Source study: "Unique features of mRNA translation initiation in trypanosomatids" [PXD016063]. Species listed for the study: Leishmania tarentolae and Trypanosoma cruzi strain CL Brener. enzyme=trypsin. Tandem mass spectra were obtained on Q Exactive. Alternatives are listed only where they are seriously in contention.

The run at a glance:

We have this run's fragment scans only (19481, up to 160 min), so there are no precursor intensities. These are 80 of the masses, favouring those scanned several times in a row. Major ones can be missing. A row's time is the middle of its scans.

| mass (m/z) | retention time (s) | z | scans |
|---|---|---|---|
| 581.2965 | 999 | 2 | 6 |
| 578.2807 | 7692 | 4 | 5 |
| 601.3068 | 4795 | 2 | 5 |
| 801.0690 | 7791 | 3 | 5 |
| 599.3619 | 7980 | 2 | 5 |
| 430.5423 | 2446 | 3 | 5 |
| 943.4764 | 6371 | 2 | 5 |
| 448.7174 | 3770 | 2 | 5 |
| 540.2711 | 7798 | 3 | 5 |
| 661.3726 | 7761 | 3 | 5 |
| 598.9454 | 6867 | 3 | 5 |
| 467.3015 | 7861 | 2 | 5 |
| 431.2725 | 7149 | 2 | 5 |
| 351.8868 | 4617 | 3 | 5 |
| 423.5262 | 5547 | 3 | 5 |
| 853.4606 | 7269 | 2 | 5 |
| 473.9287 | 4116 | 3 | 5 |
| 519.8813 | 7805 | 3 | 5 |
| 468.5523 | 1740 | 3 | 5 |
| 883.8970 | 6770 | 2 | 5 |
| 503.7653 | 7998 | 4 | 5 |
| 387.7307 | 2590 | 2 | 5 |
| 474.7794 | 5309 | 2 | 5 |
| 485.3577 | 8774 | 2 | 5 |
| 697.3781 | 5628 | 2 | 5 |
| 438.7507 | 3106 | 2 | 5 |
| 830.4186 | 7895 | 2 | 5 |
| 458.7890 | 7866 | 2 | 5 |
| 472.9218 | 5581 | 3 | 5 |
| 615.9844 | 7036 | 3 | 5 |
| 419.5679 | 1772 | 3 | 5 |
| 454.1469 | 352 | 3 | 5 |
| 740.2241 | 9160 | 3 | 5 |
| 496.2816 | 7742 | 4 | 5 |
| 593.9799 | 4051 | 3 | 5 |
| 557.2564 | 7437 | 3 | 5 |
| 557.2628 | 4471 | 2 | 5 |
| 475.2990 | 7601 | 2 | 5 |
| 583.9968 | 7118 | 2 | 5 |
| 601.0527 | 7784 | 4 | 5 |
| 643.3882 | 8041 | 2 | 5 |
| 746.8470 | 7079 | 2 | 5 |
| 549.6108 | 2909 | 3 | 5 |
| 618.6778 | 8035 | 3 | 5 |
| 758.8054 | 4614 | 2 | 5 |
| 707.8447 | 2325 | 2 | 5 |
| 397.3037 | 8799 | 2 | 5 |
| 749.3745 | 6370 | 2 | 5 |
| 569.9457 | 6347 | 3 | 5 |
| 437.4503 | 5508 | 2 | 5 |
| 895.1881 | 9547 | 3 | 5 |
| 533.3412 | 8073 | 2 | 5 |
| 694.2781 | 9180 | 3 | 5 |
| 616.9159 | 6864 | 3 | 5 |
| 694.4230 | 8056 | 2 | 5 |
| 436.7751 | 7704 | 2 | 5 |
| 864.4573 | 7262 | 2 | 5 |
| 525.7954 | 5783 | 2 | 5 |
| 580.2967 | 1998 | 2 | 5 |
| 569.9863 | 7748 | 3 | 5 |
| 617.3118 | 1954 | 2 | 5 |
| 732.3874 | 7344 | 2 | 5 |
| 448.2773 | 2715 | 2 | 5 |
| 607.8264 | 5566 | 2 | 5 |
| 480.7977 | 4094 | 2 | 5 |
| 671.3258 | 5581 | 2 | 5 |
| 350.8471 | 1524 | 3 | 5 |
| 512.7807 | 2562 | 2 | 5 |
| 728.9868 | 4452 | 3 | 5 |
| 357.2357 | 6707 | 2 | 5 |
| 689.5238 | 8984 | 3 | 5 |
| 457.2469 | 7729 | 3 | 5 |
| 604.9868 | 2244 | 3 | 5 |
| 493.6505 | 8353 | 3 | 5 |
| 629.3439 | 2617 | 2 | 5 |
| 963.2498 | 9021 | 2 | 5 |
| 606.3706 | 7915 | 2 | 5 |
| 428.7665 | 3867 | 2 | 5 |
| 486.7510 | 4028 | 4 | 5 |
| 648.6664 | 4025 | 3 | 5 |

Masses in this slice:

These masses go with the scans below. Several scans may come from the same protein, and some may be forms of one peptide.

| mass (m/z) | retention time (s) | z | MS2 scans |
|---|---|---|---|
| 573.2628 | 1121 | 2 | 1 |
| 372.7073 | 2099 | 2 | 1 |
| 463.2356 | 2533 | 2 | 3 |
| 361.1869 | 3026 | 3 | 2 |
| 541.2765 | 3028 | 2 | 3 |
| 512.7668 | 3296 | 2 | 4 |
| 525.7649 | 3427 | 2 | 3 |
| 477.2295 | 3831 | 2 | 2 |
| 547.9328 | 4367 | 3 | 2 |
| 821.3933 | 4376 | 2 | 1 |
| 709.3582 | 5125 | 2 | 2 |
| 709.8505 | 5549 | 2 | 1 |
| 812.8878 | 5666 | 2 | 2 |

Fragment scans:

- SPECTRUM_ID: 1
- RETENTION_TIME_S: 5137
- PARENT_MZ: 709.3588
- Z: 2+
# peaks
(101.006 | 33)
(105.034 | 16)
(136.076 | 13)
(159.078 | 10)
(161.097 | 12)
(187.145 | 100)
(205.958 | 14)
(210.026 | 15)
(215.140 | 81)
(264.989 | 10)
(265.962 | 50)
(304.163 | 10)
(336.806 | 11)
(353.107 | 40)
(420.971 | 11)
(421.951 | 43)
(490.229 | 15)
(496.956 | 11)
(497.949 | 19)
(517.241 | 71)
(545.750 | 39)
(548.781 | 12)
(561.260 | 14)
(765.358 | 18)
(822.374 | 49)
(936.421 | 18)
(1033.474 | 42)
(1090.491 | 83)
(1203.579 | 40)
Potential peptides:
1) TILGPNGGFAGEER (confidence 99%)
Source protein: Uncharacterized protein (Tc00.1047053509063.20, Q4CPH6, Trypanosoma cruzi)
Peak identities: y2 304.163; y4 490.229; y5 561.260; y7 765.358; y8 822.374; y9 936.421; y10 1033.474; y10 2+ 517.241; y11 1090.491; y11 2+ 545.750; y12 1203.579; b2 215.140; a2 187.145

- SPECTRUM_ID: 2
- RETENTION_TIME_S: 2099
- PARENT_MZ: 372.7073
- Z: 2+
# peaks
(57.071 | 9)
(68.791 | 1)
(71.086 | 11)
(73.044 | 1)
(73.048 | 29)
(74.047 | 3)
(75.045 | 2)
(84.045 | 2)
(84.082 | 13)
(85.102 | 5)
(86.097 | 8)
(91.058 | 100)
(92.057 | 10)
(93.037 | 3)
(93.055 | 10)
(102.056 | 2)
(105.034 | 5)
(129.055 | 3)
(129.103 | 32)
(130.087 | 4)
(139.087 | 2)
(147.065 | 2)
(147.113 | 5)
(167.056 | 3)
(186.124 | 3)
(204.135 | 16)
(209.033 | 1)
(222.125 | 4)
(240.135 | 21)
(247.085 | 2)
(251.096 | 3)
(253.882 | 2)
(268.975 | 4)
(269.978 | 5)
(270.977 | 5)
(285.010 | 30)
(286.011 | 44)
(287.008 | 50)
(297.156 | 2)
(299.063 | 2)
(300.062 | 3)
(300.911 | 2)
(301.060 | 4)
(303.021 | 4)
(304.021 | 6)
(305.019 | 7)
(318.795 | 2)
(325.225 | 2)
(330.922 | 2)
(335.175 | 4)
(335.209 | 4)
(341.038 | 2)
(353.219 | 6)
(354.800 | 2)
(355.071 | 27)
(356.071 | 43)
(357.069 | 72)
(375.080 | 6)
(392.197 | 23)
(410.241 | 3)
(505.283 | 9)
Potential peptides:
1) (-17.03)-QKIGMGK (confidence 99%)
Source protein: Ribosomal protein S29, putative (Tc00.1047053511015.20, Q4CMS5, Trypanosoma cruzi)
Peak identities: y1 147.113; y2 204.135; y3 335.175; y4 392.197; y5 505.283; b2 240.135; b3 353.219; b4 410.241; y1-H2O 129.103; y1-NH3 130.087; y2-H2O 186.124; b2-H2O 222.125; b3-H2O 335.209; a1 84.045; a3 325.225; imm. K-NH3 84.082; imm. L/I 86.097

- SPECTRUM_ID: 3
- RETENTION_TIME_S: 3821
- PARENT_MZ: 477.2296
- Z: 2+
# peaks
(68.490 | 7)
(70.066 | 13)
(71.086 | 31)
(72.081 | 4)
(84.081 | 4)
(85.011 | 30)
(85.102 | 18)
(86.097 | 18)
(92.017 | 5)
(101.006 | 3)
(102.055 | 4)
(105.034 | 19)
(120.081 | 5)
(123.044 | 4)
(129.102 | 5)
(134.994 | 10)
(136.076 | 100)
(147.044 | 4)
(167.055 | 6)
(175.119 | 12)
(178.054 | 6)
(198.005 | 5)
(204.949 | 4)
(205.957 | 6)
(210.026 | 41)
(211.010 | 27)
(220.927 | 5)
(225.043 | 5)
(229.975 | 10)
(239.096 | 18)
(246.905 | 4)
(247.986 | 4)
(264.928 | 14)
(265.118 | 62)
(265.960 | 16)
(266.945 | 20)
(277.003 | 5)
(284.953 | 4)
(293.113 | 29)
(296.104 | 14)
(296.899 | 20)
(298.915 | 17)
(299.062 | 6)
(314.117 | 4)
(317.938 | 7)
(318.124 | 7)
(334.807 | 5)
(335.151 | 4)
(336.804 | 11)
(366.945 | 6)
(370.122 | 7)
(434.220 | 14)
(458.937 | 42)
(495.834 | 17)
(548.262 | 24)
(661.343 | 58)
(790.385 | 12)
Potential peptides:
1) YELNVC(+57.02)R (confidence 99%)
Source protein: Ribosomal protein S29, putative (Tc00.1047053511015.20, Q4CMS5, Trypanosoma cruzi)
Peak identities: y1 175.119; y2 335.151; y3 434.220; y4 548.262; y5 661.343; y6 790.385; b2 293.113; y2-NH3 318.124; a2 265.118; imm. V 72.081; imm. L/I 86.097; imm. E 102.055; imm. Y 136.076

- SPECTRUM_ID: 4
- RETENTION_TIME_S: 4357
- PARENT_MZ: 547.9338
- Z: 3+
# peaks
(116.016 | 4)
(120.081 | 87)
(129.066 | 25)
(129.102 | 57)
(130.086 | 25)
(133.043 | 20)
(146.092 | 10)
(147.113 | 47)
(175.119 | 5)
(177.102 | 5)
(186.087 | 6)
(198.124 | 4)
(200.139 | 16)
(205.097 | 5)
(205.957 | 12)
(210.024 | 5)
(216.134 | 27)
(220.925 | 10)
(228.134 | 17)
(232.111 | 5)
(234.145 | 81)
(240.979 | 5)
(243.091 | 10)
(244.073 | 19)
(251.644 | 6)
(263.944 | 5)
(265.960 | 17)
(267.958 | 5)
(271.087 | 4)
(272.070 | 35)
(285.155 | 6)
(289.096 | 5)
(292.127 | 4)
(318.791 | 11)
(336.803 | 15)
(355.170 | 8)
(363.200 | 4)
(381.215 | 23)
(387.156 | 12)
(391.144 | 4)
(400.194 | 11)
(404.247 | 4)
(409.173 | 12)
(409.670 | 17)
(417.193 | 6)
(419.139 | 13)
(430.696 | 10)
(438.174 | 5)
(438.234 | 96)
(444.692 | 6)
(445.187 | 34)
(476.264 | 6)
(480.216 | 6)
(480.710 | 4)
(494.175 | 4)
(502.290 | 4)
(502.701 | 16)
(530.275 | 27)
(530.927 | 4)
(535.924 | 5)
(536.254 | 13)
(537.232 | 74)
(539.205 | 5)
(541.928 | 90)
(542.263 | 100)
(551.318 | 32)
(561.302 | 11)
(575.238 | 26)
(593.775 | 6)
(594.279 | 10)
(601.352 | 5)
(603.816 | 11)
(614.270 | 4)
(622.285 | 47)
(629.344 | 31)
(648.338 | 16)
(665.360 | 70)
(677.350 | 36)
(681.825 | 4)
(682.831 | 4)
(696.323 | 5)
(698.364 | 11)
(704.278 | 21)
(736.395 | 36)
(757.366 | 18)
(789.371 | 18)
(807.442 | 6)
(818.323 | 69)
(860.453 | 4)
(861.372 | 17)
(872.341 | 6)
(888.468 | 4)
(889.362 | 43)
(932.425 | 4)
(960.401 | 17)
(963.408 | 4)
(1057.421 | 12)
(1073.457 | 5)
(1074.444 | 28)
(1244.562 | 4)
Potential peptides:
1) QC(+57.02)FRENAANIGFSK (confidence 99%)
Source protein: Ribosomal protein S29, putative (Tc00.1047053511015.20, Q4CMS5, Trypanosoma cruzi)
Peak identities: y1 147.113; y2 234.145; y3 381.215; y4 438.234; y5 551.318; y6 665.360; y7 736.395; y8 807.442; y11 2+ 603.816; y12 2+ 677.350; y13 2+ 757.366; b2 289.096; y1-H2O 129.102; y1-NH3 130.086; y2-H2O 216.134; y3-H2O 363.200; y6-NH3 648.338; b2-H2O 271.087; b2-NH3 272.070; b3-NH3 419.139; b4-NH3 575.238; b5-NH3 704.278; b6-NH3 818.323; b6-H2O 2+ 409.173; b6-NH3 2+ 409.670; b7-NH3 889.362; b7-H2O 2+ 444.692; b7-NH3 2+ 445.187; b8-NH3 960.401; b8-H2O 2+ 480.216; b9-H2O 1073.457; b9-NH3 1074.444; b9-H2O 2+ 537.232; b10-H2O 2+ 593.775; b11-H2O 2+ 622.285; parent-H2O 3+ 541.928; internal GF-CO 177.102; internal NA 186.087; internal NI-CO 200.139; internal GF 205.097; internal NI 228.134; internal NIG 285.155; internal GFS 292.127; internal REN 400.194; imm. F 120.081; imm. C(cam) 133.043; parent-H2O 3+ 13C 542.263

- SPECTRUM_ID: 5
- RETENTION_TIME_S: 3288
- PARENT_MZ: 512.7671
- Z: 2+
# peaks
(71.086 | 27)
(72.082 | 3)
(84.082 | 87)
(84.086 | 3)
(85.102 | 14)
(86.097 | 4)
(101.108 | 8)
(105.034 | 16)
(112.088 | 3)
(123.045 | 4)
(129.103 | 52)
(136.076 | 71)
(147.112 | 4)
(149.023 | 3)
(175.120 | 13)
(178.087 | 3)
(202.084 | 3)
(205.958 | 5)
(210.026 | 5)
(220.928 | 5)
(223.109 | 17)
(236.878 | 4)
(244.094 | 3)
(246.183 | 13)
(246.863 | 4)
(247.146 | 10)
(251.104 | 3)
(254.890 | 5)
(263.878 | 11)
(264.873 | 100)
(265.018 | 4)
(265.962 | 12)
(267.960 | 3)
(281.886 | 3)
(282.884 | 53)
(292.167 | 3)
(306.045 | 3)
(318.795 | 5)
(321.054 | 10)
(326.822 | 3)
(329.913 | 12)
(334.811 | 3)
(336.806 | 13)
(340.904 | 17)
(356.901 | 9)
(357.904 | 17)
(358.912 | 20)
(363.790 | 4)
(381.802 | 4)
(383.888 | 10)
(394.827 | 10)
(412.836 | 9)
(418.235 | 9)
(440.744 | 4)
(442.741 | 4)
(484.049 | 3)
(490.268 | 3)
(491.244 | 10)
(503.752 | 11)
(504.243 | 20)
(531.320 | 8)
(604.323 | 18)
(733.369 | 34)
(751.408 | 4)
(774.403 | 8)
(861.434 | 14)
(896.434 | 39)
Potential peptides:
1) KYELNVCR (confidence 99%)
Source protein: Ribosomal protein S29, putative (Tc00.1047053511015.20, Q4CMS5, Trypanosoma cruzi)
Peak identities: y1 175.120; y4 491.244; y5 604.323; y6 733.369; y7 896.434; b2 292.167; a1 101.108; imm. V 72.082; imm. K-NH3 84.082; imm. L/I 86.097; imm. R-NH3 112.088; imm. Y 136.076

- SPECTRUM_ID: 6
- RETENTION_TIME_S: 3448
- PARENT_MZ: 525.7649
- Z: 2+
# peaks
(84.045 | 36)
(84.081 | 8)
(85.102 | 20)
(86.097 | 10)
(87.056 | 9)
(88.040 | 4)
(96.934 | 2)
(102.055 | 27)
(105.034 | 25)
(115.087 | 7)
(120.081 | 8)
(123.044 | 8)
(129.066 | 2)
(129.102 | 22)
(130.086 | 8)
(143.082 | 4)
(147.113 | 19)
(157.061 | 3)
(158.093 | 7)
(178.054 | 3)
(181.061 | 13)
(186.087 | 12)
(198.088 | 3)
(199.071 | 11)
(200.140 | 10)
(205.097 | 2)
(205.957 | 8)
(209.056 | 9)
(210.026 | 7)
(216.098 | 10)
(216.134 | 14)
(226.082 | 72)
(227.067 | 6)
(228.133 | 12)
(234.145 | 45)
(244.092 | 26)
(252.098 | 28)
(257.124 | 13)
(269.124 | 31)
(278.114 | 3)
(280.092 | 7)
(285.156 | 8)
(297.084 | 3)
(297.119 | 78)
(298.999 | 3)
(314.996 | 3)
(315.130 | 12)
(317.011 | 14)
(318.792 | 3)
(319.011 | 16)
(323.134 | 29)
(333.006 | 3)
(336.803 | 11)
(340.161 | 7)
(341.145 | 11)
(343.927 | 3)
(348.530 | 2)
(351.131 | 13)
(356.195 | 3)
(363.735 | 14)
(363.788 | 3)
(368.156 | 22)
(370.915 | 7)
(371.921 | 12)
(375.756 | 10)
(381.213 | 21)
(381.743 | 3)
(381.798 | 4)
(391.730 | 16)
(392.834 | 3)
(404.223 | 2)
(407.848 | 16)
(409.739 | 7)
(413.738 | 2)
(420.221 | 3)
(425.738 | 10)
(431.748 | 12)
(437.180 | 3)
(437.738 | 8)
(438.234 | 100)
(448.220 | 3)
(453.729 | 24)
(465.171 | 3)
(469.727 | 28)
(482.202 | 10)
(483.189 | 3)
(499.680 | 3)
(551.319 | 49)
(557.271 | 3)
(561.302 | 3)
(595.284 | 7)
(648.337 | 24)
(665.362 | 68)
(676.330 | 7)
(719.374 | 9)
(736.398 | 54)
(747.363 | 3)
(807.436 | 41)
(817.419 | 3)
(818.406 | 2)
Against scan 4, the neutral mass is about 591.26 Da lighter. Recurring here: scan 4's y1, y2, y3, y4, y5, y6, y7 and y8.
Potential peptides:
1) ENAANIGFSK (confidence 99%)
Source protein: Ribosomal protein S29, putative (Tc00.1047053511015.20, Q4CMS5, Trypanosoma cruzi)
Peak identities: y1 147.113; y2 234.145; y3 381.213; y4 438.234; y5 551.319; y6 665.362; y7 736.398; y8 807.436; y8 2+ 404.223; b2 244.092; b3 315.130; y1-H2O 129.102; y1-NH3 130.086; y2-H2O 216.134; y4-H2O 420.221; y6-NH3 648.337; y7-NH3 719.374; b2-H2O 226.082; b2-NH3 227.067; b3-H2O 297.119; b4-H2O 368.156; b5-H2O 482.202; b6-H2O 595.284; a1 102.055; a2 216.098; internal AA-CO 115.087; internal AA 143.082; internal NA-CO 158.093; internal NA 186.087; internal NI-CO 200.140; internal GF 205.097; internal NI 228.133; internal NAA 257.124; internal NIG 285.156; internal ANIG 356.195; imm. E-H2O 84.045; imm. K-NH3 84.081; imm. L/I 86.097; imm. N 87.056; imm. F 120.081

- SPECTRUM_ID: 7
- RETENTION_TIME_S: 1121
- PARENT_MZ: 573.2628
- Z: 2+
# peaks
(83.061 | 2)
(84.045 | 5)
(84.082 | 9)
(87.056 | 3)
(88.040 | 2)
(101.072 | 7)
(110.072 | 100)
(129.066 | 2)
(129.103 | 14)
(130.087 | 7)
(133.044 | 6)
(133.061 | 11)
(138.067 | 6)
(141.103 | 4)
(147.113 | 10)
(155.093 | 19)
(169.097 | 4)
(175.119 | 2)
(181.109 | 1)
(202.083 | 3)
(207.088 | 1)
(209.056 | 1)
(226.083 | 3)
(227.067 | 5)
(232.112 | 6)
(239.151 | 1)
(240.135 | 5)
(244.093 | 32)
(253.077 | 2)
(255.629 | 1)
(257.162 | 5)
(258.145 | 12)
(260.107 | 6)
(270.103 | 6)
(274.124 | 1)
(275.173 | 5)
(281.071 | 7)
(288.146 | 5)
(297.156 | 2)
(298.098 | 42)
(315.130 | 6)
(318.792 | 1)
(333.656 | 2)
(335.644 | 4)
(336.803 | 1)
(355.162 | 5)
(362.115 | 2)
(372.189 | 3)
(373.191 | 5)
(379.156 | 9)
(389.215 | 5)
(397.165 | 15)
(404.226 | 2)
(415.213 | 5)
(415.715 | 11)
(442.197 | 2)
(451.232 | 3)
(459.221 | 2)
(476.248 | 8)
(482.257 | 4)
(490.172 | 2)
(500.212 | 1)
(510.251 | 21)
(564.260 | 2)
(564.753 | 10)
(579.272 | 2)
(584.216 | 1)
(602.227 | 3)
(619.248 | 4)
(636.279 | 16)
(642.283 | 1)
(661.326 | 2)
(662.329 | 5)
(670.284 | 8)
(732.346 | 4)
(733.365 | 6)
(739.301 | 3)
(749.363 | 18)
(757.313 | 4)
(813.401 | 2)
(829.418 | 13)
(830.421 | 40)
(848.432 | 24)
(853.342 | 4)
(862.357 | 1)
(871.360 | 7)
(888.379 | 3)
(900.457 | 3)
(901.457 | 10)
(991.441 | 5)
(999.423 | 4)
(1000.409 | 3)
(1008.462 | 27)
Potential peptides:
1) HC(+57.02)VIC(+57.02)SNQK (confidence 99%)
Source protein: Ribosomal protein S29, putative (Tc00.1047053511015.20, Q4CMS5, Trypanosoma cruzi)
Peak identities: y1 147.113; y2 275.173; y3 389.215; y4 476.248; y5 636.279; y6 749.363; y7 848.432; y8 1008.462; b2 298.098; b3 397.165; b4 510.251; b4 2+ 255.629; b5 670.284; b5 2+ 335.644; b6 757.313; b7 871.360; b8 999.423; b8 2+ 500.212; y1-H2O 129.103; y1-NH3 130.087; y2-H2O 257.162; y2-NH3 258.145; y3-NH3 372.189; y4-NH3 459.221; y5-NH3 619.248; y7-H2O 830.421; y7-H2O 2+ 415.715; y8-NH3 991.441; b6-H2O 739.301; b7-H2O 853.342; a2 270.103; a4 482.257; a5 642.283; parent-H2O 2+ 564.260; parent-NH3 2+ 564.753; internal SN 202.083; internal C(+57.02)V-CO 232.112; internal C(+57.02)V 260.107; internal IC(+57.02) 274.124; internal C(+57.02)SN 362.115; internal C(+57.02)VI 373.191; internal C(+57.02)SNQ 490.172; imm. Q-NH3 84.045; imm. K-NH3 84.082; imm. N 87.056; imm. Q 101.072; imm. H 110.072; imm. C(cam) 133.044
Probably co-isolated: DQAPAQETQR [z=2] - y1 175.119; b2 244.093; b3 315.130; y3 404.226; y5 661.326; y7 829.418; y8 900.457

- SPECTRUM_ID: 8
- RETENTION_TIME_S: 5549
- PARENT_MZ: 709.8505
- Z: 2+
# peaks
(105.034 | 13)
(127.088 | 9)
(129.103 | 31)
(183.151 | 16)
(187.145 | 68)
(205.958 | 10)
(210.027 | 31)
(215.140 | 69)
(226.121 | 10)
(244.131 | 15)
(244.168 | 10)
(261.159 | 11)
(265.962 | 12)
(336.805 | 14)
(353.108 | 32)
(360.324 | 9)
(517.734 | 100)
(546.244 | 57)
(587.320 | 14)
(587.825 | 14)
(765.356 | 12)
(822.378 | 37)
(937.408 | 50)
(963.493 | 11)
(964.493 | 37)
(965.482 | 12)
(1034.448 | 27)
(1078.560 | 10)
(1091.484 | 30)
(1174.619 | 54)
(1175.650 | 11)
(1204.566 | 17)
Compared with scan 1, the neutral mass is about 0.98 Da heavier. The peaks in common include that scan's b2, y7 and y8. Shifted by that mass, divided by the ion's charge: that scan's y9 to 937.408, y10 2+ to 517.734, y11 to 1091.484, y11 2+ to 546.244, y12 to 1204.566.
Potential peptides:
1) TILGPN(+0.98)GGFAGEER (confidence 90%)
Source protein: Uncharacterized protein (Tc00.1047053509063.20, Q4CPH6, Trypanosoma cruzi)
Peak identities: y7 765.356; y8 822.378; y9 937.408; y10 2+ 517.734; y11 1091.484; y11 2+ 546.244; y12 1204.566; b2 215.140; a2 187.145

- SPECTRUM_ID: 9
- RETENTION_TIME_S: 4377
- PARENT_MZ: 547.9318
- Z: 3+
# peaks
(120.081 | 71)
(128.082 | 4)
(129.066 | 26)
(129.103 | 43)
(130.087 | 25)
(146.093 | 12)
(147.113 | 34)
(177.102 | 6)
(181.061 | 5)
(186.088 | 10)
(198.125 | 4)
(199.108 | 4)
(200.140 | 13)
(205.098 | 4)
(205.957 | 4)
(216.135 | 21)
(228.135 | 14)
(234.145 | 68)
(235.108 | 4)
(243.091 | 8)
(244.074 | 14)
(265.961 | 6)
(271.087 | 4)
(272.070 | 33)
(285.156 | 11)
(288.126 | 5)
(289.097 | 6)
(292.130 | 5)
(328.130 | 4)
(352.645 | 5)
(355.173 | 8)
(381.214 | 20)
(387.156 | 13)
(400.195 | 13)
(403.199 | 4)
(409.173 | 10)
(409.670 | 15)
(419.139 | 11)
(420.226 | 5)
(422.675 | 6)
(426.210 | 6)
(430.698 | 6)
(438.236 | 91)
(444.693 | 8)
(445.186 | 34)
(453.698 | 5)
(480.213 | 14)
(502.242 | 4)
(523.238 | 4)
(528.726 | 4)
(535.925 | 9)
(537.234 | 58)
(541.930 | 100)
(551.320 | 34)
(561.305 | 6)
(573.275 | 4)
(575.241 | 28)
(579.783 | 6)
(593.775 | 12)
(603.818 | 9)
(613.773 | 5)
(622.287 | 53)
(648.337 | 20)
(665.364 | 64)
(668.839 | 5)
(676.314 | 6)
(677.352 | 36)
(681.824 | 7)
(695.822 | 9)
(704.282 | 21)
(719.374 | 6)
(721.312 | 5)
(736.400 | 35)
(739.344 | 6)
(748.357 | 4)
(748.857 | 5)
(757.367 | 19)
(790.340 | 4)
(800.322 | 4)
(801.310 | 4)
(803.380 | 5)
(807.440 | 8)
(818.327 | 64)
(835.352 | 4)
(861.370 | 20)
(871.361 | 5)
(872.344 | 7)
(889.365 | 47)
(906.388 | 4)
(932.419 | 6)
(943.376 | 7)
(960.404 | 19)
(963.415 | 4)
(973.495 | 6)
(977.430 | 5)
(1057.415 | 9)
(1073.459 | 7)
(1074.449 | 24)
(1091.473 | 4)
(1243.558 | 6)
Same precursor as scan 4 and at about the same time. Recurring here: that scan's y4, y5, y6, y7, y8, y11 2+, y12 2+ and y13 2+.
Potential peptides:
1) QC(+57.02)FRENAANIGFSK (confidence 99%)
Source protein: Ribosomal protein S29, putative (Tc00.1047053511015.20, Q4CMS5, Trypanosoma cruzi)
Peak identities: y1 147.113; y2 234.145; y3 381.214; y4 438.236; y5 551.320; y6 665.364; y7 736.400; y8 807.440; y11 2+ 603.818; y12 2+ 677.352; y13 2+ 757.367; b2 289.097; b5 721.312; b6 835.352; b7 906.388; b7 2+ 453.698; b8 977.430; b9 1091.473; y1-H2O 129.103; y1-NH3 130.087; y2-H2O 216.135; y4-H2O 420.226; y6-NH3 648.337; y7-NH3 719.374; y12-NH3 2+ 668.839; y13-H2O 2+ 748.357; y13-NH3 2+ 748.857; b2-H2O 271.087; b2-NH3 272.070; b3-NH3 419.139; b4-NH3 575.241; b4-NH3 2+ 288.126; b5-NH3 704.282; b5-NH3 2+ 352.645; b6-NH3 818.327; b6-H2O 2+ 409.173; b6-NH3 2+ 409.670; b7-NH3 889.365; b7-H2O 2+ 444.693; b7-NH3 2+ 445.186; b8-NH3 960.404; b8-H2O 2+ 480.213; b9-H2O 1073.459; b9-NH3 1074.449; b9-H2O 2+ 537.234; b10-H2O 2+ 593.775; b11-H2O 1243.558; b11-H2O 2+ 622.287; b12-H2O 2+ 695.822; b13-H2O 2+ 739.344; parent-H2O 3+ 541.930; internal GF-CO 177.102; internal NA 186.088; internal NI-CO 200.140; internal GF 205.098; internal NI 228.135; internal FS 235.108; internal NIG 285.156; internal GFS 292.130; internal REN 400.195; imm. F 120.081

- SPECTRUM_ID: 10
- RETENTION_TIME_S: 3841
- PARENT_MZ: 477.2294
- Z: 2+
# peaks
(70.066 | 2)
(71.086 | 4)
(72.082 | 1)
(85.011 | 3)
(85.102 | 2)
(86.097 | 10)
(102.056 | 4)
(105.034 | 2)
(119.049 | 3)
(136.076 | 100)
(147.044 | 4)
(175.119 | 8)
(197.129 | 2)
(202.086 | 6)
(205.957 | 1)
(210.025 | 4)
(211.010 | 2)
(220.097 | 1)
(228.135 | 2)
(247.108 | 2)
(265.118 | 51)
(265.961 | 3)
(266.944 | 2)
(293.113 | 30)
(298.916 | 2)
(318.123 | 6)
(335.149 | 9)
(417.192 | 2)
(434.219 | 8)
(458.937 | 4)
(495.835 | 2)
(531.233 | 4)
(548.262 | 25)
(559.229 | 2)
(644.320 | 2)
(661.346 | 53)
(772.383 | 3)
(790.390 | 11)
Same precursor as scan 3 and at about the same time. Shared peaks include scan 3's b2, y1, y2, y3, y4, y5 and y6.
Potential peptides:
1) YELNVC(+57.02)R (confidence 99%)
Source protein: Ribosomal protein S29, putative (Tc00.1047053511015.20, Q4CMS5, Trypanosoma cruzi)
Peak identities: y1 175.119; y2 335.149; y3 434.219; y4 548.262; y5 661.346; y6 790.390; b2 293.113; y2-NH3 318.123; y3-NH3 417.192; y4-NH3 531.233; y5-NH3 644.320; y6-H2O 772.383; a2 265.118; internal LN 228.135; imm. V 72.082; imm. L/I 86.097; imm. E 102.056; imm. Y 136.076

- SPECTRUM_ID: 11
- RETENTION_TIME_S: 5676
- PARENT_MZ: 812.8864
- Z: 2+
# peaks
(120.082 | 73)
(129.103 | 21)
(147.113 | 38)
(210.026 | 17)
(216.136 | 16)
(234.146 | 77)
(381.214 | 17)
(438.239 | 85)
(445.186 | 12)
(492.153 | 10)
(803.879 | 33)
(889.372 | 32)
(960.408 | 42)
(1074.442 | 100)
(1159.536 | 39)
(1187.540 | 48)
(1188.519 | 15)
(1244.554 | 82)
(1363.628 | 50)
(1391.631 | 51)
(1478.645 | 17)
Against scan 9, this peptide measures about 17.02 Da lighter. Shared peaks include scan 9's y1, y2, y3 and y4. Moved by the same mass, divided by the ion's charge: that scan's b7 to 889.372, b7 2+ to 445.186, b8 to 960.408, b9 to 1074.442.
Potential peptides:
1) (-17.03)-QC(+57.02)FRENAANIGFSK (confidence 90%)
Source protein: Ribosomal protein S29, putative (Tc00.1047053511015.20, Q4CMS5, Trypanosoma cruzi)
Peak identities: y1 147.113; y2 234.146; y3 381.214; y4 438.239; b7 889.372; b7 2+ 445.186; b8 960.408; b9 1074.442; b10 1187.540; b11 1244.554; b12 1391.631; b13 1478.645; y1-H2O 129.103; y2-H2O 216.136; a10 1159.536; a12 1363.628; parent-H2O 2+ 803.879; imm. F 120.082

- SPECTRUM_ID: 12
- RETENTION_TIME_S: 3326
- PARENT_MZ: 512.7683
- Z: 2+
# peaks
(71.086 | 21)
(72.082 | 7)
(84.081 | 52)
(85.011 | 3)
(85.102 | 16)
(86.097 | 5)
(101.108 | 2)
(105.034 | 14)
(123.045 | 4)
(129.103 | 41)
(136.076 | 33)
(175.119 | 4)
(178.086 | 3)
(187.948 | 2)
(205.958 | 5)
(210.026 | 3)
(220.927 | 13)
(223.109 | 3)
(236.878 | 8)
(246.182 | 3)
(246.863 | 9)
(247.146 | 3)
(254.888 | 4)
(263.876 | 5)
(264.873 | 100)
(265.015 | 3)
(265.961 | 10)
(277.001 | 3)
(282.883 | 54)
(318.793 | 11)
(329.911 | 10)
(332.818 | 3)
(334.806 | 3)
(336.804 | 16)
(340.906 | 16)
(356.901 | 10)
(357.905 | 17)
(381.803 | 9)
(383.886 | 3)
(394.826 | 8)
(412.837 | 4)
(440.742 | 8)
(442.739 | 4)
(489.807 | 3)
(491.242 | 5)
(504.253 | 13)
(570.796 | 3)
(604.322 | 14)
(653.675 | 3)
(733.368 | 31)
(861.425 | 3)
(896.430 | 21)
The same precursor as scan 5. Recurring here: scan 5's y1, y4, y5, y6 and y7.
Potential peptides:
1) KYELNVCR (confidence 90%)
Source protein: Ribosomal protein S29, putative (Tc00.1047053511015.20, Q4CMS5, Trypanosoma cruzi)
Peak identities: y1 175.119; y4 491.242; y5 604.322; y6 733.368; y7 896.430; a1 101.108; parent-NH3 2+ 504.253; imm. V 72.082; imm. K-NH3 84.081; imm. L/I 86.097; imm. Y 136.076

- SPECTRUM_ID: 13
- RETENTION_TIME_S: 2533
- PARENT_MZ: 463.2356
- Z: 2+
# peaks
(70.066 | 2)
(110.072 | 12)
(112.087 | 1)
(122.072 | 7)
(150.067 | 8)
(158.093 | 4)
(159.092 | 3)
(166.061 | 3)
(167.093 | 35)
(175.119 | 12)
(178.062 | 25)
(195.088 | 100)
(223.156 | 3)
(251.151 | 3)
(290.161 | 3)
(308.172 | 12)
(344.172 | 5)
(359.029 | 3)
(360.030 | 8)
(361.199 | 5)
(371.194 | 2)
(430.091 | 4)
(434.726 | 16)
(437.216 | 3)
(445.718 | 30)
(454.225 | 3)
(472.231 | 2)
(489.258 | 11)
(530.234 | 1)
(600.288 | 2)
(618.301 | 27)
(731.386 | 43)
Potential peptides:
1) GHLEQWR (confidence 99%)
Source protein: Ribosomal protein S29, putative (Tc00.1047053511015.20, Q4CMS5, Trypanosoma cruzi)
Peak identities: y1 175.119; y2 361.199; y3 489.258; y4 618.301; y5 731.386; y6 2+ 434.726; b2 195.088; b3 308.172; b4 437.216; y1-NH3 158.093; y2-NH3 344.172; y3-NH3 472.231; y4-H2O 600.288; b3-H2O 290.161; a2 167.093; internal HL-CO 223.156; internal HL 251.151; internal LEQ 371.194; imm. H 110.072; imm. R-NH3 112.087; imm. W 159.092

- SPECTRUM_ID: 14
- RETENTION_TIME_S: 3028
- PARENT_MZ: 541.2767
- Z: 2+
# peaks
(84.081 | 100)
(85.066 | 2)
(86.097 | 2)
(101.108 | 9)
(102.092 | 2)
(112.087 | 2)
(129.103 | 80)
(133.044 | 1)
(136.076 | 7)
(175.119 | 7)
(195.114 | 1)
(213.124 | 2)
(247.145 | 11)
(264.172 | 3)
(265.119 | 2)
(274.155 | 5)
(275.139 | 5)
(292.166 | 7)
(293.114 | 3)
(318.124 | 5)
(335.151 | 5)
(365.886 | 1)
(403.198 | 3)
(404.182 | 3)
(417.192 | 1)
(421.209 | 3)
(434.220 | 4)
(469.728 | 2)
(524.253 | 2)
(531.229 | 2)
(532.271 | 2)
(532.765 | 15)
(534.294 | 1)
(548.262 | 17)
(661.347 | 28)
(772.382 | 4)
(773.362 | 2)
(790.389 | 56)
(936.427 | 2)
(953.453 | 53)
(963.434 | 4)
Compared with scan 12, the neutral mass is about 57.02 Da heavier. The peaks in common include that scan's y1. Shifted by that mass: scan 12's y4 to 548.262, y5 to 661.347, y6 to 790.389, y7 to 953.453.
Potential peptides:
1) KYELNVC(+57.02)R (confidence 99%)
Source protein: Ribosomal protein S29, putative (Tc00.1047053511015.20, Q4CMS5, Trypanosoma cruzi)
Peak identities: y1 175.119; y2 335.151; y3 434.220; y4 548.262; y5 661.347; y6 790.389; y7 953.453; b2 292.166; b3 421.209; b4 534.294; y2-NH3 318.124; y3-NH3 417.192; y6-H2O 772.382; y6-NH3 773.362; y7-NH3 936.427; b2-H2O 274.155; b2-NH3 275.139; b3-H2O 403.198; b3-NH3 404.182; a1 101.108; a2 264.172; parent-H2O 2+ 532.271; parent-NH3 2+ 532.765; internal YE-CO 265.119; internal YE 293.114; imm. K-NH3 84.081; imm. L/I 86.097; imm. R-NH3 112.087; imm. C(cam) 133.044; imm. Y 136.076

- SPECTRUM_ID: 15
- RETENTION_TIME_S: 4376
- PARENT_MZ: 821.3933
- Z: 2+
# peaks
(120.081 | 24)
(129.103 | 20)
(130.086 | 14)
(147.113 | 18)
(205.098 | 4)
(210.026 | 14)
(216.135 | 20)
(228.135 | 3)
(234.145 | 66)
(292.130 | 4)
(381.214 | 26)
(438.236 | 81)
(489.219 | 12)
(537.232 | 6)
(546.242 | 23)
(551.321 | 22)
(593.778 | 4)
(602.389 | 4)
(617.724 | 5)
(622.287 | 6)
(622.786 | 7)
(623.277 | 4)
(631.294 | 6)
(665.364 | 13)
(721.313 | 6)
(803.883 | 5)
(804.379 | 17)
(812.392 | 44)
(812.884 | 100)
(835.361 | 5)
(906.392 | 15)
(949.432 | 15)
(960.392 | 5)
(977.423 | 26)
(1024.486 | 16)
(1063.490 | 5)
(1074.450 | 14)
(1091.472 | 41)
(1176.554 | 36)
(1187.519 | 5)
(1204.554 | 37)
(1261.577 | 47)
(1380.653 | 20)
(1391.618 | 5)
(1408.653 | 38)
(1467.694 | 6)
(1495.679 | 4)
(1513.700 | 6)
Same neutral mass as scan 9, at another charge and at about the same time. The peaks in common include scan 9's b8, b9, y1, y2, y3, y4, y5 and y6.
Potential peptides:
1) QC(+57.02)FRENAANIGFSK (confidence 99%)
Source protein: Ribosomal protein S29, putative (Tc00.1047053511015.20, Q4CMS5, Trypanosoma cruzi)
Peak identities: y1 147.113; y2 234.145; y3 381.214; y4 438.236; y5 551.321; y6 665.364; b5 721.313; b6 835.361; b7 906.392; b8 977.423; b8 2+ 489.219; b9 1091.472; b9 2+ 546.242; b10 1204.554; b11 1261.577; b11 2+ 631.294; b12 1408.653; b13 1495.679; y1-H2O 129.103; y1-NH3 130.086; y2-H2O 216.135; b9-NH3 1074.450; b9-H2O 2+ 537.232; b10-NH3 1187.519; b10-H2O 2+ 593.778; b11-H2O 2+ 622.287; b12-NH3 1391.618; a8 949.432; a10 1176.554; a12 1380.653; a13 1467.694; parent-H2O 2+ 812.392; parent-NH3 2+ 812.884; internal GF 205.098; internal NI 228.135; internal GFS 292.130; imm. F 120.081; b11-H2O 2+ 13C 622.786

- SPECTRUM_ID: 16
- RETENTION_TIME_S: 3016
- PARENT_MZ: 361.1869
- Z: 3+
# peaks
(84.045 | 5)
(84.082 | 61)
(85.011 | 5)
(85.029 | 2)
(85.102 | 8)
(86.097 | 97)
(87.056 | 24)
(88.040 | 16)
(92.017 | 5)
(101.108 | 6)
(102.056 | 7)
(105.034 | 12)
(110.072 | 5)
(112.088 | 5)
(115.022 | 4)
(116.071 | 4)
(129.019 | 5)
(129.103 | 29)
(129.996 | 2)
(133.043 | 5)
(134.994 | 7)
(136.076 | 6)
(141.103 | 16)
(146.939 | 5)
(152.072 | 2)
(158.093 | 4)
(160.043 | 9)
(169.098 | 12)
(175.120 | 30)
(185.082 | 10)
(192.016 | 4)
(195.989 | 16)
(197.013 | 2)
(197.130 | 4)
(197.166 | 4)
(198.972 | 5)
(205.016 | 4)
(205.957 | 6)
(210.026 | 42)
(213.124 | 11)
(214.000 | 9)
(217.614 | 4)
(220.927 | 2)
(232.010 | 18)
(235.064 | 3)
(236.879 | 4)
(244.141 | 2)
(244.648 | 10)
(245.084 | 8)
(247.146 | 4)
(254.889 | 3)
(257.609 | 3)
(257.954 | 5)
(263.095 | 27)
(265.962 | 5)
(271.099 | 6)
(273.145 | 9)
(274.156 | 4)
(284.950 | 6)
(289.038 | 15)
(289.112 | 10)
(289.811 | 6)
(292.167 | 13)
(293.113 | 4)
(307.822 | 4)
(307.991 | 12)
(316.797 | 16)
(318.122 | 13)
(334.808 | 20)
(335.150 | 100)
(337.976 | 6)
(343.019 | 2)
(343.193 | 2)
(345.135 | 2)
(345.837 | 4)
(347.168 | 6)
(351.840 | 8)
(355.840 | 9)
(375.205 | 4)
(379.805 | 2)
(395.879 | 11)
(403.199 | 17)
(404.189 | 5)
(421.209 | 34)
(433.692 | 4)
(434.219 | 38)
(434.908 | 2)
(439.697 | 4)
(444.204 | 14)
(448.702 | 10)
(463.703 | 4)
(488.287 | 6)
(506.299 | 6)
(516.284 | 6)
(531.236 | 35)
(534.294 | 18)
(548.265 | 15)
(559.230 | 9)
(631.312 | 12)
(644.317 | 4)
Same neutral mass as scan 14, at another charge and at about the same time. The peaks in common include that scan's b2, b3, b4, y1, y2, y3 and y4.
Potential peptides:
1) KYELNVC(+57.02)R (confidence 99%)
Source protein: Ribosomal protein S29, putative (Tc00.1047053511015.20, Q4CMS5, Trypanosoma cruzi)
Peak identities: y1 175.120; y2 335.150; y3 434.219; y3 2+ 217.614; y4 548.265; b2 292.167; b3 421.209; b4 534.294; y1-NH3 158.093; y2-NH3 318.122; y4-NH3 531.236; y5-NH3 644.317; b2-H2O 274.156; b3-H2O 403.199; b4-H2O 516.284; b5-NH3 631.312; a1 101.108; a4 506.299; imm. E-H2O 84.045; imm. K-NH3 84.082; imm. L/I 86.097; imm. N 87.056; imm. E 102.056; imm. R-NH3 112.088; imm. C(cam) 133.043; imm. Y 136.076

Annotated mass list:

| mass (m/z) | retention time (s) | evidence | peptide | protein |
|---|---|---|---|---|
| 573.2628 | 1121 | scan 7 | HC(+57.02)VIC(+57.02)SNQK | Ribosomal protein S29, putative (Q4CMS5) |
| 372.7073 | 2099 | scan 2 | (-17.03)-QKIGMGK | Ribosomal protein S29, putative (Q4CMS5) |
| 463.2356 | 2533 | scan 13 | GHLEQWR | Ribosomal protein S29, putative (Q4CMS5) |
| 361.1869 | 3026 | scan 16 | KYELNVC(+57.02)R | Ribosomal protein S29, putative (Q4CMS5) |
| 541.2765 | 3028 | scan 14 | KYELNVC(+57.02)R | Ribosomal protein S29, putative (Q4CMS5) |
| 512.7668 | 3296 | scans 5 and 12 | KYELNVCR | Ribosomal protein S29, putative (Q4CMS5) |
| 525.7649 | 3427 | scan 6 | ENAANIGFSK | Ribosomal protein S29, putative (Q4CMS5) |
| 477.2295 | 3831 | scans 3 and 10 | YELNVC(+57.02)R | Ribosomal protein S29, putative (Q4CMS5) |
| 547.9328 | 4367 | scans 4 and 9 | QC(+57.02)FRENAANIGFSK | Ribosomal protein S29, putative (Q4CMS5) |
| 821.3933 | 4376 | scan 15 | QC(+57.02)FRENAANIGFSK | Ribosomal protein S29, putative (Q4CMS5) |
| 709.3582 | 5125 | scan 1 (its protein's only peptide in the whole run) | TILGPNGGFAGEER | Uncharacterized protein (Q4CPH6) (rests on one peptide) |
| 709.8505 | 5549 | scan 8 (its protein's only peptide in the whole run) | TILGPN(+0.98)GGFAGEER | Uncharacterized protein (Q4CPH6) (rests on one peptide) |
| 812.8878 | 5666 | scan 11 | (-17.03)-QC(+57.02)FRENAANIGFSK | Ribosomal protein S29, putative (Q4CMS5) |

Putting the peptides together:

- Scans 2, 3, 4, 5, 6, 7, 9, 10, 11, 12, 13, 14, 15 and 16: 7 peptides of Ribosomal protein S29, putative (Tc00.1047053511015.20, Q4CMS5, Trypanosoma cruzi). These scans cover residues 2-8, 11-17, 21-29 and 34-55 of its 57 residues.